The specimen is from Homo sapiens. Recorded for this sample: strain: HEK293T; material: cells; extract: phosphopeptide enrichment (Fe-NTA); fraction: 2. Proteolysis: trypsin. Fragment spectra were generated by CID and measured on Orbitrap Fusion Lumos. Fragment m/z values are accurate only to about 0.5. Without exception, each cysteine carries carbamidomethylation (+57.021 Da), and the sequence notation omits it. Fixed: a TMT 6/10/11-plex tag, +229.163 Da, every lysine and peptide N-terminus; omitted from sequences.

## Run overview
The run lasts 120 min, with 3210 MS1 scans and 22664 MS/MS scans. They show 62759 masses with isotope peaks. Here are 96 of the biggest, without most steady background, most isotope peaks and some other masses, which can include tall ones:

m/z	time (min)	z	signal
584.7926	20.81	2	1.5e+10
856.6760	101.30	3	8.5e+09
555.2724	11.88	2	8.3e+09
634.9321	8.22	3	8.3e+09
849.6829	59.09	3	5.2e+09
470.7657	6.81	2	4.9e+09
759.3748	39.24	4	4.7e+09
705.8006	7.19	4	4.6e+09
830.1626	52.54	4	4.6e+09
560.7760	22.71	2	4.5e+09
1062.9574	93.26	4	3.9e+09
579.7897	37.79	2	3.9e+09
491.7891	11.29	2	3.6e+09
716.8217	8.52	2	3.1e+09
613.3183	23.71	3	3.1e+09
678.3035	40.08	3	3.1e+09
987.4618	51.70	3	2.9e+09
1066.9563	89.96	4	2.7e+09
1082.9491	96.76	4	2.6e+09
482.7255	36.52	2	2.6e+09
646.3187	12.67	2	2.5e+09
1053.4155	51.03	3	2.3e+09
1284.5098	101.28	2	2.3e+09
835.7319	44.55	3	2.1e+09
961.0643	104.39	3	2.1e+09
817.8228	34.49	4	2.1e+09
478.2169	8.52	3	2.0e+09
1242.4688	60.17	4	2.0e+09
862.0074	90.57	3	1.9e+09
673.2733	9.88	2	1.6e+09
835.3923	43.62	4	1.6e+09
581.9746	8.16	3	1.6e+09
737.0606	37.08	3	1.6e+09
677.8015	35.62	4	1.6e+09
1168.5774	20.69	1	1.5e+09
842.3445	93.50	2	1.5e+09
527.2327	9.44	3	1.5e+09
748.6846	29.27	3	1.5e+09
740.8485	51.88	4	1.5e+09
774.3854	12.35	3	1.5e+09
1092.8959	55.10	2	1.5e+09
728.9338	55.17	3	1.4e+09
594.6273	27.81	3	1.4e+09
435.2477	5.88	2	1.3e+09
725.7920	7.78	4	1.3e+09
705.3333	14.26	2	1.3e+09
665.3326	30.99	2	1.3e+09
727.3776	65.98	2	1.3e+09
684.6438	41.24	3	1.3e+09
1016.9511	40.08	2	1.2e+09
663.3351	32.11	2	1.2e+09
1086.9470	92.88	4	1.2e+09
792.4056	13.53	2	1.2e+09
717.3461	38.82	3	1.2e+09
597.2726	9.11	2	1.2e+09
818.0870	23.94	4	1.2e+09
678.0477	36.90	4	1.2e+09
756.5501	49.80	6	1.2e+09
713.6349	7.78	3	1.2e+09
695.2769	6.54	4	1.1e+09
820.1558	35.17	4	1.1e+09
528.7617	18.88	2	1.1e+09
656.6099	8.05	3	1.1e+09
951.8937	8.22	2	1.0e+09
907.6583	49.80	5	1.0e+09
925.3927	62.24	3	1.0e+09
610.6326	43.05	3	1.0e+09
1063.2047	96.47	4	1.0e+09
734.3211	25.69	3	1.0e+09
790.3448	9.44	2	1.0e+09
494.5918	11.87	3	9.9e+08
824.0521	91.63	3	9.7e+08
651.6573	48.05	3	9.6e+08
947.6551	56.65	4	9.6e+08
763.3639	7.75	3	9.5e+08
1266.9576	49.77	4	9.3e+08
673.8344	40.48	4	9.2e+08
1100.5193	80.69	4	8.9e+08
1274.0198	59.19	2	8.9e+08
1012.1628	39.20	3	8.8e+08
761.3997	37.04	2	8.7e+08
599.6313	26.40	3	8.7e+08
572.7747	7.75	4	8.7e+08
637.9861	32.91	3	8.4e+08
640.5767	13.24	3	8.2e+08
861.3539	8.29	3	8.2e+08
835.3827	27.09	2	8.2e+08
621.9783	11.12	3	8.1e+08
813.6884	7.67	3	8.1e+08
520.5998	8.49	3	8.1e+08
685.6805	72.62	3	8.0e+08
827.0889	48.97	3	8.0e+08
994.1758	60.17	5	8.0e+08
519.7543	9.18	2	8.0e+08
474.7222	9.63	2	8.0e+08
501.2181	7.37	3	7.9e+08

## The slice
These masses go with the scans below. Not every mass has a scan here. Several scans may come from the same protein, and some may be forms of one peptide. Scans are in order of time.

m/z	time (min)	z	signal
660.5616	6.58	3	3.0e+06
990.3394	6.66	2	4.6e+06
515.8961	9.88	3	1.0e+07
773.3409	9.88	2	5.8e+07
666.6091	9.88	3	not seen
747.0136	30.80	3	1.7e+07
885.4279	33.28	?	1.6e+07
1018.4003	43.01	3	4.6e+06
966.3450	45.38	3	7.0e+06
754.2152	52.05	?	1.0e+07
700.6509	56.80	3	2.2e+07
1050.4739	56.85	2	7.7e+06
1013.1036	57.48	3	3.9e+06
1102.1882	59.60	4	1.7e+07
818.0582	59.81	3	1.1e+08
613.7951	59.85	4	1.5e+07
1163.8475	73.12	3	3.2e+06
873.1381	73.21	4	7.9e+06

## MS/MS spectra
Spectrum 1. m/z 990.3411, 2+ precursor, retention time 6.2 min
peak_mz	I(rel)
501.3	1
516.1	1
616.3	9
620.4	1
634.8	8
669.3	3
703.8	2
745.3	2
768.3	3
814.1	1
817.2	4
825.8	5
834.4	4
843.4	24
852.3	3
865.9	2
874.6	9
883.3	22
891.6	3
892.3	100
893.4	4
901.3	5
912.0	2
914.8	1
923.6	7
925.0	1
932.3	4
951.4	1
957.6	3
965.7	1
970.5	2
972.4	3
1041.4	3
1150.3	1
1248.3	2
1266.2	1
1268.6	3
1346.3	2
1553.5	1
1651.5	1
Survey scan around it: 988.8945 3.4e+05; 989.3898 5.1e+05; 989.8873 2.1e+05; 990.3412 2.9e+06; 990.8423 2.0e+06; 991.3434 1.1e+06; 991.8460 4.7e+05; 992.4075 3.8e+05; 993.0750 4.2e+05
Fragment assignments:
  616.3 b4
  634.8 b9++
  669.3 b10-H3PO4++
  814.1 y7-H3PO4
  874.6 b13-H3PO4++
  883.3 b6-H2O
  901.3 b6
  970.5 b7-H3PO4
  1041.4 b8-H3PO4
  1266.2 y10-H3PO4
  1268.6 b9
  1553.5 y13-H3PO4
Possible identities:
1. VATDERS[Phospho]AES[Phospho]S[Phospho]EDD 98%

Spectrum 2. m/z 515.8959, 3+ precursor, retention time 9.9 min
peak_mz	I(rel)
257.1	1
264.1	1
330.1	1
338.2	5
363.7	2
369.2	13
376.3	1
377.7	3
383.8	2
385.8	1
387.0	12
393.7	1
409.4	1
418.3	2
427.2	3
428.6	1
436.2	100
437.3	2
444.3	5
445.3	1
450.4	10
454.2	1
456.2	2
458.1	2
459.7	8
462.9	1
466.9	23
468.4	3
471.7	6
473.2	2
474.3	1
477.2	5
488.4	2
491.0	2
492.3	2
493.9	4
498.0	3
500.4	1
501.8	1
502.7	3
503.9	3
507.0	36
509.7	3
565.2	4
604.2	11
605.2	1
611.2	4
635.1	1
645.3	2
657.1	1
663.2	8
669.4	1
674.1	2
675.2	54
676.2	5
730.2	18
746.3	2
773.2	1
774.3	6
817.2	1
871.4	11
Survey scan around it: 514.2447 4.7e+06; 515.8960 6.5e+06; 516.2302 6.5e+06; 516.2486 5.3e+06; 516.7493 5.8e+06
Fragment assignments:
  377.7 b6-H2O++
  387.0 b6++ or y7-H3PO4++
  436.2 y7++
  444.3 y4
  445.3 y4 iso1
  468.4 b7++
  471.7 y8++
  502.7 b8-H3PO4++
  604.2 b4
  605.2 b4 iso1
  611.2 y5
  675.2 b5
  774.3 y6
  871.4 y7
Possible identities:
1. GSDDAPYS[Phospho]PTAR 90%

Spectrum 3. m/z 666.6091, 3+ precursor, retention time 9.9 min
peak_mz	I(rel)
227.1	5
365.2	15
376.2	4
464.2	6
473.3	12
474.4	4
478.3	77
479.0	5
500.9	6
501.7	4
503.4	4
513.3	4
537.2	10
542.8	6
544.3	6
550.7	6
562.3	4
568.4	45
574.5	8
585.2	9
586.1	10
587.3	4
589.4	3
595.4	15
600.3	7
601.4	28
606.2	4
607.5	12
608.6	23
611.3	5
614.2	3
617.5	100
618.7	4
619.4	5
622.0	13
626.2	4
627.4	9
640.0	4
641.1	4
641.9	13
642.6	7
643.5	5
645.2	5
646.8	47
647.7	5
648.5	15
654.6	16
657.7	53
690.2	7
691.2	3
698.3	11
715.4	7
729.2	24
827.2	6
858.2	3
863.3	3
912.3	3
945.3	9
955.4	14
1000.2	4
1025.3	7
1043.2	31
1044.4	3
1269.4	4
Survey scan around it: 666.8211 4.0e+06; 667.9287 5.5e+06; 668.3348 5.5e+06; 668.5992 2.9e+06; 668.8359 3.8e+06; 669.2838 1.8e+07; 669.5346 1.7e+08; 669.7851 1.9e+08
Fragment assignments:
  365.2 y6++ or b5-H3PO4++
  473.3 b7-H3PO4++
  478.3 y8++
  542.8 y9++
  586.1 y10++ or b9-H3PO4++
  626.2 b9-H2O++
  729.2 y6
  827.2 b5
  858.2 y7
  912.3 b14++
  945.3 b7-H3PO4
  955.4 y8
  1025.3 b7-H2O
  1043.2 b7
  1044.4 b7 iso1
  1269.4 b9
Possible identities:
1. AEDS[Phospho]DSEPEPEDNVR 80%
2. AEDSDS[Phospho]EPEPEDNVR 20%

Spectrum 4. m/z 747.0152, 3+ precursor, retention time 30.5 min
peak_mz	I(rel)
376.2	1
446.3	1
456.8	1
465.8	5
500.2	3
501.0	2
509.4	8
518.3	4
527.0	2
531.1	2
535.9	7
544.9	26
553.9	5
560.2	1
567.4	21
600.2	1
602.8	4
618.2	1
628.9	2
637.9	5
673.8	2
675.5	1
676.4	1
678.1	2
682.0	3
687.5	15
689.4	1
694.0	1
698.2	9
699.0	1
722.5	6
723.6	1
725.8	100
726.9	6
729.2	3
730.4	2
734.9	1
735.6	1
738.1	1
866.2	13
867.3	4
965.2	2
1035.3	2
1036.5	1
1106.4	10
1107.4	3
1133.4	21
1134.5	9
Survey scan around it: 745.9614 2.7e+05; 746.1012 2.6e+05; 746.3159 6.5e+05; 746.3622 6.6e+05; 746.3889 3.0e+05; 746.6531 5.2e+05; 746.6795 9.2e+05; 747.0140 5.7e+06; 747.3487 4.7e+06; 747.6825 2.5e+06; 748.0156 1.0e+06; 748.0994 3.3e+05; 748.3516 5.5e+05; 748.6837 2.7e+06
Fragment assignments:
  602.8 b9++
  1106.4 y8-NH3
  1107.4 y8-NH3 iso1
Possible identities:
1. VQRPPS[Phospho]AASAAPS[Phospho]S[Phospho]SK 10%
2. VQRPPS[Phospho]AASAAPS[Phospho]SS[Phospho]K 10%
3. VQRPPS[Phospho]AASAAPSS[Phospho]S[Phospho]K 10%

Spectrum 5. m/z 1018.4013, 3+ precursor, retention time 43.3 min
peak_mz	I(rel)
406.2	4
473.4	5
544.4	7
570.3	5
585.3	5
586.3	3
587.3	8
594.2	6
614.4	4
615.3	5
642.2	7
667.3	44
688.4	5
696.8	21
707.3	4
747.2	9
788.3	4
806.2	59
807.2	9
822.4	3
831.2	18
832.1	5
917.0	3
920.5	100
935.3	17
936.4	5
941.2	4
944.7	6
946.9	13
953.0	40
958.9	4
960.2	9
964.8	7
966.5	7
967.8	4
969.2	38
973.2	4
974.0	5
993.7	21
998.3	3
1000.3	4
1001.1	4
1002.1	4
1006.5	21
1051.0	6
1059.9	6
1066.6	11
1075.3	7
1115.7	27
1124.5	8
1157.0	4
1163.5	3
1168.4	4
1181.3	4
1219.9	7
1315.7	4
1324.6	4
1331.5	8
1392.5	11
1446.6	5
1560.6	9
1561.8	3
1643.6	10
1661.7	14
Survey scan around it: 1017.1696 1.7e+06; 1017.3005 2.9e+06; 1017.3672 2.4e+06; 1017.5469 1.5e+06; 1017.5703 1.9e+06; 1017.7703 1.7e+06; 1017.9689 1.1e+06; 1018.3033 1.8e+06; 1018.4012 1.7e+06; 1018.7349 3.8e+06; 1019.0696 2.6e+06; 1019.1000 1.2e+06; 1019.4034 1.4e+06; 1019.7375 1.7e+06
Fragment assignments:
  406.2 y4
  594.2 y6
  642.2 b4-H3PO4
  696.8 y13++
  747.2 y14++
  788.3 y8-H2O
  806.2 y8
  807.2 y8 iso1
  822.4 b12-H2O++
  831.2 b13-H3PO4++ or b12++
  935.3 y9
  936.4 y9 iso1
  966.5 b6
  1051.0 b16-H2O++
  1059.9 b16++
  1066.6 y10
  1115.7 b17-H2O++
  1163.5 y11-H2O
  1168.4 b8
  1315.7 b21-H2O++
  1324.6 b21++
  1331.5 b9
  1392.5 y13
  1446.6 b10
  1560.6 b11
  1561.8 b11 iso1
  1643.6 b12-H2O
  1661.7 b12
Possible identities:
1. QNST[Phospho]PESDYDNTPNDMEPDGMGSSR 60%
2. QNS[Phospho]TPESDYDNTPNDMEPDGMGSSR 30%
3. QNSTPES[Phospho]DYDNTPNDMEPDGMGSSR 5%

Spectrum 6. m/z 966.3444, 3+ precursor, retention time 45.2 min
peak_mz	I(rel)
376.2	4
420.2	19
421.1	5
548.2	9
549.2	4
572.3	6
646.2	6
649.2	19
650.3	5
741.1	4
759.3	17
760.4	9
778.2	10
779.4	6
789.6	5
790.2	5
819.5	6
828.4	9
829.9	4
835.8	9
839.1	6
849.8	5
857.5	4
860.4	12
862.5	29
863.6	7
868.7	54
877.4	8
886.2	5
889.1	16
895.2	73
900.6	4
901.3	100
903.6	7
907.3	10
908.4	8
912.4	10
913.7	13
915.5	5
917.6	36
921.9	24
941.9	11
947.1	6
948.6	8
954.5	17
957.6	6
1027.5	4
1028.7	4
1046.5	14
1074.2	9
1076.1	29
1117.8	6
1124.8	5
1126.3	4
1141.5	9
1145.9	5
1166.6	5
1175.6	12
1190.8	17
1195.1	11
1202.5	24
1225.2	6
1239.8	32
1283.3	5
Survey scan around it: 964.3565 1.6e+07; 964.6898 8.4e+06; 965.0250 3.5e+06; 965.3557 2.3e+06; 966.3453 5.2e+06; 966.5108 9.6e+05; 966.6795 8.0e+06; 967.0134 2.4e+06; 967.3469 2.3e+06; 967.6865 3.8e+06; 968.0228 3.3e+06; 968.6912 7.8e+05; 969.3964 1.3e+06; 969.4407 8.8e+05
Fragment assignments:
  420.2 y4
  421.1 y4 iso1
  548.2 y6
  549.2 y6 iso1
  646.2 b4
  649.2 y7
  650.3 y7 iso1
  759.3 b5 or y13++
  778.2 y8
  779.4 y8 iso1
  860.4 b6
  877.4 y15-H3PO4++
  907.3 y9
  912.4 b13++
  1046.5 b8
  1074.2 y10
  1076.1 b16-H3PO4++
  1124.8 b16++
  1175.6 b17++
  1195.1 b18-H2O++
  1239.8 b19++
Possible identities:
1. EATDITADS[Phospho]S[Phospho]S[Phospho]EFS[Phospho]EETGASGTR 85%

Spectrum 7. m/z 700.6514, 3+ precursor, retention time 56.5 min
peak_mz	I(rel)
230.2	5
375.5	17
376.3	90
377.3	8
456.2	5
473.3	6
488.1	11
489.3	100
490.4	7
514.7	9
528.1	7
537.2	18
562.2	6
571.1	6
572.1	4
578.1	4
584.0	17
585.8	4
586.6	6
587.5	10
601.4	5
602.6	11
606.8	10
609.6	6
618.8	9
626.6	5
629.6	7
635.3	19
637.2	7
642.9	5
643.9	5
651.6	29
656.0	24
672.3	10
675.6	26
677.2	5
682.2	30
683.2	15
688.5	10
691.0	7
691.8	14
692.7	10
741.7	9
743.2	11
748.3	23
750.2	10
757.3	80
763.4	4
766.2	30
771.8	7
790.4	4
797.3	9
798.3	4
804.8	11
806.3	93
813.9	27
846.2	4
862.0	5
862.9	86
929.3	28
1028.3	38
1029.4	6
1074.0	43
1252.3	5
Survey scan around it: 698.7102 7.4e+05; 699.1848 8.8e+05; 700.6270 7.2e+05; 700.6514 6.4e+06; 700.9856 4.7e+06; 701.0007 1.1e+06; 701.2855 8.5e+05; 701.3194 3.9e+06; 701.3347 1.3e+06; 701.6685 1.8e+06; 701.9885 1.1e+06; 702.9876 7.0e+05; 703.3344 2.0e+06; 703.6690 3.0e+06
Fragment assignments:
  376.3 y1
  377.3 y1 iso1
  456.2 b2-H2O
  489.3 y2
  490.4 y2 iso1
  514.7 b6++
  537.2 y7++ or y8-H3PO4++
  586.6 y8++
  606.8 b8-H3PO4++
  618.8 y9-H3PO4++
  637.2 b3
  656.0 b8++
  675.6 y4
  741.7 b10++
  748.3 b4-H2O
  757.3 b11-H3PO4++
  766.2 b4
  790.4 y5
  797.3 b11-H2O++
  804.8 y11-H2O++
  806.3 b11++
  813.9 y11++ or b12-H3PO4++
  862.9 b12++
  929.3 b5
  1028.3 b6
  1029.4 b6 iso1
Possible identities:
1. DEYEYVS[Phospho]DDGELK 99%

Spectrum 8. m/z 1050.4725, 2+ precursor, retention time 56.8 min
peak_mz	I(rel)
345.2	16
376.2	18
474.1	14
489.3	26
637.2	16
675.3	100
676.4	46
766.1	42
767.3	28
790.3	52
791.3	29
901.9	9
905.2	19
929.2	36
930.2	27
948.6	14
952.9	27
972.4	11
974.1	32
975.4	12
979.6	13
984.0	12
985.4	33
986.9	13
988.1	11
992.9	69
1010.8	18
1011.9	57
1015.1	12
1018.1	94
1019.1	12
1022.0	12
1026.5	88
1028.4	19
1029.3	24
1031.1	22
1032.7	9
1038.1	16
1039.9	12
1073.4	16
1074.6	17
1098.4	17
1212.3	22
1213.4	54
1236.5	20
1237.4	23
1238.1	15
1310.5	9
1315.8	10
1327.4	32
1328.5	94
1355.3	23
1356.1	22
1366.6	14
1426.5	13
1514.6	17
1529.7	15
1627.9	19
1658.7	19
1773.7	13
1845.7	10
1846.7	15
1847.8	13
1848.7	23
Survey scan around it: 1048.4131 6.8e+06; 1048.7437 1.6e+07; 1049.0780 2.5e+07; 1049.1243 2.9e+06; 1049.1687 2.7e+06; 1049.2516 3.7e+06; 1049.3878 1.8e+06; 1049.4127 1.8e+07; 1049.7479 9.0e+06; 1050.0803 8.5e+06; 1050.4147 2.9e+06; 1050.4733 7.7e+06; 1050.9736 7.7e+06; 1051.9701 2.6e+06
Same neutral mass as scan 7, at another charge and at about the same time. Recurring here: scan 7's b3, b4, b5, b6, y1, y2, y4 and y5.
Fragment assignments:
  345.2 b1
  376.2 y1
  474.1 b2
  489.3 y2
  637.2 b3
  675.3 y4
  676.4 y4 iso1
  766.1 b4
  790.3 y5
  791.3 y5 iso1
  905.2 y6
  929.2 b5
  930.2 b5 iso1
  974.1 y7-H3PO4
  1028.4 b6
  1073.4 y8-H3PO4
  1212.3 b8-H3PO4
  1236.5 y9-H3PO4
  1310.5 b8
  1327.4 b9-H3PO4
Possible identities:
1. DEYEYVS[Phospho]DDGELK 99%

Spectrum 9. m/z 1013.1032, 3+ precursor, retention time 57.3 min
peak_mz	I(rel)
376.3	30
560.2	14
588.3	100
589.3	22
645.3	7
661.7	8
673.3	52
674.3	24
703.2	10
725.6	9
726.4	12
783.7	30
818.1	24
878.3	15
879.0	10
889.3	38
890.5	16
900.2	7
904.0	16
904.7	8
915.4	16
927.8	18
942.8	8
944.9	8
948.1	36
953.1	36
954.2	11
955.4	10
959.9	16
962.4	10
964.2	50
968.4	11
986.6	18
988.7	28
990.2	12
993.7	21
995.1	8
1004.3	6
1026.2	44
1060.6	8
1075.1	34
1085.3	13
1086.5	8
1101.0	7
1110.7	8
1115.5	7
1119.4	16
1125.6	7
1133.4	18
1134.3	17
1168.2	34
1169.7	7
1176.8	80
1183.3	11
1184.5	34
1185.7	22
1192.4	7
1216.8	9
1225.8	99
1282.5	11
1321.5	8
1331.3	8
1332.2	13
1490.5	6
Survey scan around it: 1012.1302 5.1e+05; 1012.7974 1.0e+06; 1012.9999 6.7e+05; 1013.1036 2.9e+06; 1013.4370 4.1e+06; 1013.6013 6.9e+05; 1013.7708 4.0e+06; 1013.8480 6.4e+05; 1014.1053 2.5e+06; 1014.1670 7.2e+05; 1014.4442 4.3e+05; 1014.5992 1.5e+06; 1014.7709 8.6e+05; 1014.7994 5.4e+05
Fragment assignments:
  376.3 y1
  560.2 b3
  588.3 y3
  589.3 y3 iso1
  645.3 a4
  661.7 b10++
  673.3 b4
  674.3 b4 iso1
  703.2 y4
  725.6 b11++
  783.7 b12++
  818.1 b13-H3PO4++
  878.3 y14-H3PO4++
  889.3 y6
  890.5 y6 iso1
  904.0 b15-H3PO4++
  927.8 y15-H3PO4++ or y14++
  953.1 b15++
  968.4 b16-H3PO4++ or y15-NH3++
  1004.3 y7
  1026.2 b17-H3PO4++
  1075.1 b17++
  1085.3 y18-H3PO4++ or b8
  1115.5 y8-H2O
  1119.4 b19-H3PO4++
  1125.6 y18-H2O++
  1133.4 y8
  1168.2 b19++
  1176.8 b20-H3PO4++
  1183.3 y19++
  1184.5 b9
  1225.8 b20++
  1282.5 b22-H3PO4++
  1321.5 b10
Possible identities:
1. MQAIPEDAVHEDS[Phospho]GDEDGEDPDK 99%

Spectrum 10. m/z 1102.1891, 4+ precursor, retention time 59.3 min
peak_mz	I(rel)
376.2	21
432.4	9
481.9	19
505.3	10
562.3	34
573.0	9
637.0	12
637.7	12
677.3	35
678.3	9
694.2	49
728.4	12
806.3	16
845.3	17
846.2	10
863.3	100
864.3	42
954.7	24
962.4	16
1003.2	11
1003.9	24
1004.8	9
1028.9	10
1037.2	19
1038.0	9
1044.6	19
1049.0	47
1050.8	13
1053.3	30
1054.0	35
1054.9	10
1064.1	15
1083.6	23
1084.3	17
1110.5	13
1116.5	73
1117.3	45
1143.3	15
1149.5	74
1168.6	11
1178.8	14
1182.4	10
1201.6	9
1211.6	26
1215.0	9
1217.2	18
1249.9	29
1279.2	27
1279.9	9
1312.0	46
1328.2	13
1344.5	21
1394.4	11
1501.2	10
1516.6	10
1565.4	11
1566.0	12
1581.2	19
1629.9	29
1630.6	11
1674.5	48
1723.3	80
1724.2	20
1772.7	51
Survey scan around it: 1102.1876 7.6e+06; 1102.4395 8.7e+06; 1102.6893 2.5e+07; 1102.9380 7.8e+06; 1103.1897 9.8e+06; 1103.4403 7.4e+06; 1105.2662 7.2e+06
Fragment assignments:
  376.2 y1
  432.4 y6++
  481.9 y7++
  505.3 y2
  562.3 y3
  573.0 b6++
  677.3 y4
  678.3 y4 iso1
  694.2 b8++
  728.4 b9-H3PO4++
  806.3 y5
  845.3 y6-H2O
  846.2 y6-H2O iso1
  863.3 y6
  864.3 y6 iso1
  954.7 b13-H3PO4++
  962.4 y7
  1279.2 b18-H3PO4++
  1328.2 b18++
  1565.4 b22++
  1629.9 b23++
Possible identities:
1. KLEEGEEIS[Phospho]GS[Phospho]DIS[Phospho]GS[Phospho]EEDDDEEGEVGEDGEK 90%

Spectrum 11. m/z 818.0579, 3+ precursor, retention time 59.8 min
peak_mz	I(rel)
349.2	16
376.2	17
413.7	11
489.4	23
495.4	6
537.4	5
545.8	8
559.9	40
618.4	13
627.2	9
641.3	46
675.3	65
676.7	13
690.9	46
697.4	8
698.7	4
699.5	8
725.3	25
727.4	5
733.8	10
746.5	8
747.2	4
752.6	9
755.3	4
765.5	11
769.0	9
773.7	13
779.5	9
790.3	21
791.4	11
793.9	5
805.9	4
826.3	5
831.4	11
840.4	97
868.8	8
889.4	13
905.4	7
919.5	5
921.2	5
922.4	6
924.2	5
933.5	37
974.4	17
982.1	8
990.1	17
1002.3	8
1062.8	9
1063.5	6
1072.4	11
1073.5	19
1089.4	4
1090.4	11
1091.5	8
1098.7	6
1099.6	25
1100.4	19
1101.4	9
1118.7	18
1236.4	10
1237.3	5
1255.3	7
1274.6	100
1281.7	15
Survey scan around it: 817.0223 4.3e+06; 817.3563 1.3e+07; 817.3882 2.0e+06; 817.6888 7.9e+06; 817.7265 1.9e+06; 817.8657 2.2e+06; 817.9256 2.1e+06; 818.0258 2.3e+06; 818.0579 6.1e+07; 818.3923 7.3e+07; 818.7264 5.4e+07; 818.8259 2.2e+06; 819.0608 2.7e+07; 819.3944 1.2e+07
Relative to scan 7, the neutral mass is about 352.22 Da heavier. Recurring here: that scan's y1, y2, y4 and y5. Shifted by that mass, divided by the ion's charge: scan 7's b4 to 1118.7 (b7 here), b5 to 1281.7 (b8 here), b6++ to 690.9 (b9++ here).
Fragment assignments:
  349.2 b4++
  376.2 y1
  413.7 b5++
  489.4 y2
  495.4 b6++
  559.9 b7++
  618.4 y3
  641.3 b8++
  675.3 y4
  690.9 b9++
  697.4 b4
  725.3 b10-H3PO4++
  790.3 y5
  791.4 y5 iso1
  826.3 b5
  840.4 b12-H3PO4++
  889.4 b12++
  905.4 y6
  933.5 b14-H3PO4++
  974.4 y7-H3PO4
  990.1 b15-H3PO4++
  1063.5 y15++
  1072.4 y7
  1073.5 y8-H3PO4
  1118.7 b7
  1281.7 b8
Possible identities:
1. PVRDEYEYVS[Phospho]DDGELK 99%

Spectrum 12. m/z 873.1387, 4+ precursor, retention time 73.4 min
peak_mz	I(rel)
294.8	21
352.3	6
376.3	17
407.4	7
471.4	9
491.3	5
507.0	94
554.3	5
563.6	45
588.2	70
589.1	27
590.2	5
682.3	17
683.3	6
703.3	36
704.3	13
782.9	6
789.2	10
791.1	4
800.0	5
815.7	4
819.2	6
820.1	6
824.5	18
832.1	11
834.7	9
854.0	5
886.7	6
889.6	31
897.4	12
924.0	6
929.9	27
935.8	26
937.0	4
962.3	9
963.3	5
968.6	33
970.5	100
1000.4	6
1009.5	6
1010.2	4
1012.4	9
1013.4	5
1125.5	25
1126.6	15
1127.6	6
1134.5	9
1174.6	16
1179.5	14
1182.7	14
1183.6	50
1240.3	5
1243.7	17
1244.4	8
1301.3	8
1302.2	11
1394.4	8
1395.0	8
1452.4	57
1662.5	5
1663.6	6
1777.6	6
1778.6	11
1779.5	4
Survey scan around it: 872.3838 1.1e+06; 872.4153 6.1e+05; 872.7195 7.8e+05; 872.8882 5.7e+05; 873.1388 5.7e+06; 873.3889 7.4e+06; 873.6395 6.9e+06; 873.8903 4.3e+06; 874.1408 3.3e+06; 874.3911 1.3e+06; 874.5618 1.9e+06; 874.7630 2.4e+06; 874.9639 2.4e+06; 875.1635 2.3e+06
Relative to scan 9, this peptide measures about 452.24 Da heavier. Shared peaks include that scan's y1, y3 and y4. Shifted by that mass, divided by the ion's charge: that scan's b4 to 1125.5 (b9 here), b12++ to 1009.5 (b17++ here), b15++ to 1179.5 (b20++ here).
Fragment assignments:
  294.8 y3++
  352.3 y4++
  376.3 y1
  471.4 b7++
  491.3 y2
  554.3 b4
  588.2 y3
  589.1 y3 iso1
  682.3 b5
  683.3 b5 iso1
  703.3 y4
  704.3 y4 iso1
  789.2 y19+++
  1000.4 b17-H2O++
  1009.5 b17++
  1012.4 b8 or y16++
  1125.5 b9
  1126.6 b9 iso1
  1134.5 y18++
  1179.5 b20++
  1182.7 y19++
  1243.7 b21++
Possible identities:
1. APGVQMQAIPEDAVHEDS[Phospho]GDEDGEDPDK 99%

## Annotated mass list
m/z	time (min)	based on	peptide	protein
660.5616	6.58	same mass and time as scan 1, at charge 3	VATDERS[Phospho]AES[Phospho]S[Phospho]EDD	NKAPD1 (or a close relative)
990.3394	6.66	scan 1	VATDERS[Phospho]AES[Phospho]S[Phospho]EDD	NKAPD1 (or a close relative)
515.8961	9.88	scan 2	GSDDAPYS[Phospho]PTAR	PHF2
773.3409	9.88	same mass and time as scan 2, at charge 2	GSDDAPYS[Phospho]PTAR	PHF2
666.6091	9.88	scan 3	AEDS[Phospho]DSEPEPEDNVR (site uncertain)	XRN2
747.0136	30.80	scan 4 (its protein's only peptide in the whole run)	VQRPPS[Phospho]AASAAPS[Phospho]S[Phospho]SK (only a guess)	NUP188, if the peptide is right (rests on one peptide)
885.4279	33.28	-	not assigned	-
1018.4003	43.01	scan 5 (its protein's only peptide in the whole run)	QNST[Phospho]PESDYDNTPNDMEPDGMGSSR (site uncertain)	GIT2 (rests on one peptide)
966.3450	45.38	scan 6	EATDITADS[Phospho]S[Phospho]S[Phospho]EFS[Phospho]EETGASGTR	NKAPD1 (or a close relative)
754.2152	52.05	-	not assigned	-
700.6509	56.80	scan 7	DEYEYVS[Phospho]DDGELK	PHF2
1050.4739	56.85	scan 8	DEYEYVS[Phospho]DDGELK	PHF2
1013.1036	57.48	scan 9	MQAIPEDAVHEDS[Phospho]GDEDGEDPDK	HDAC2
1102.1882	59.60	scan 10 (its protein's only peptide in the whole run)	KLEEGEEIS[Phospho]GS[Phospho]DIS[Phospho]GS[Phospho]EEDDDEEGEVGEDGEK	KIF3A (rests on one peptide)
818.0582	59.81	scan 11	PVRDEYEYVS[Phospho]DDGELK	PHF2
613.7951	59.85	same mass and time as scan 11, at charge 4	PVRDEYEYVS[Phospho]DDGELK	PHF2
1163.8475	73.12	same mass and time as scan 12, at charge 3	APGVQMQAIPEDAVHEDS[Phospho]GDEDGEDPDK	HDAC2
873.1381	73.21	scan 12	APGVQMQAIPEDAVHEDS[Phospho]GDEDGEDPDK	HDAC2

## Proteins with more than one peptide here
- Scans 1 and 6: 2 peptides of Isoform 2 of Uncharacterized protein NKAPD1 (NKAPD1, Q6ZUT1-2). These scans cover residues 176-198 and 280-293 of its 293 residues. Each could also come from a close relative.
- Scans 2, 7, 8 and 11: 3 peptides of Lysine-specific demethylase PHF2 (PHF2, O75151). These scans cover residues 672-687 and 898-909 of its 1096 residues.
- Scans 9 and 12: 2 peptides of Histone deacetylase 2 (HDAC2, Q92769). These scans cover residues 377-404 of its 488 residues.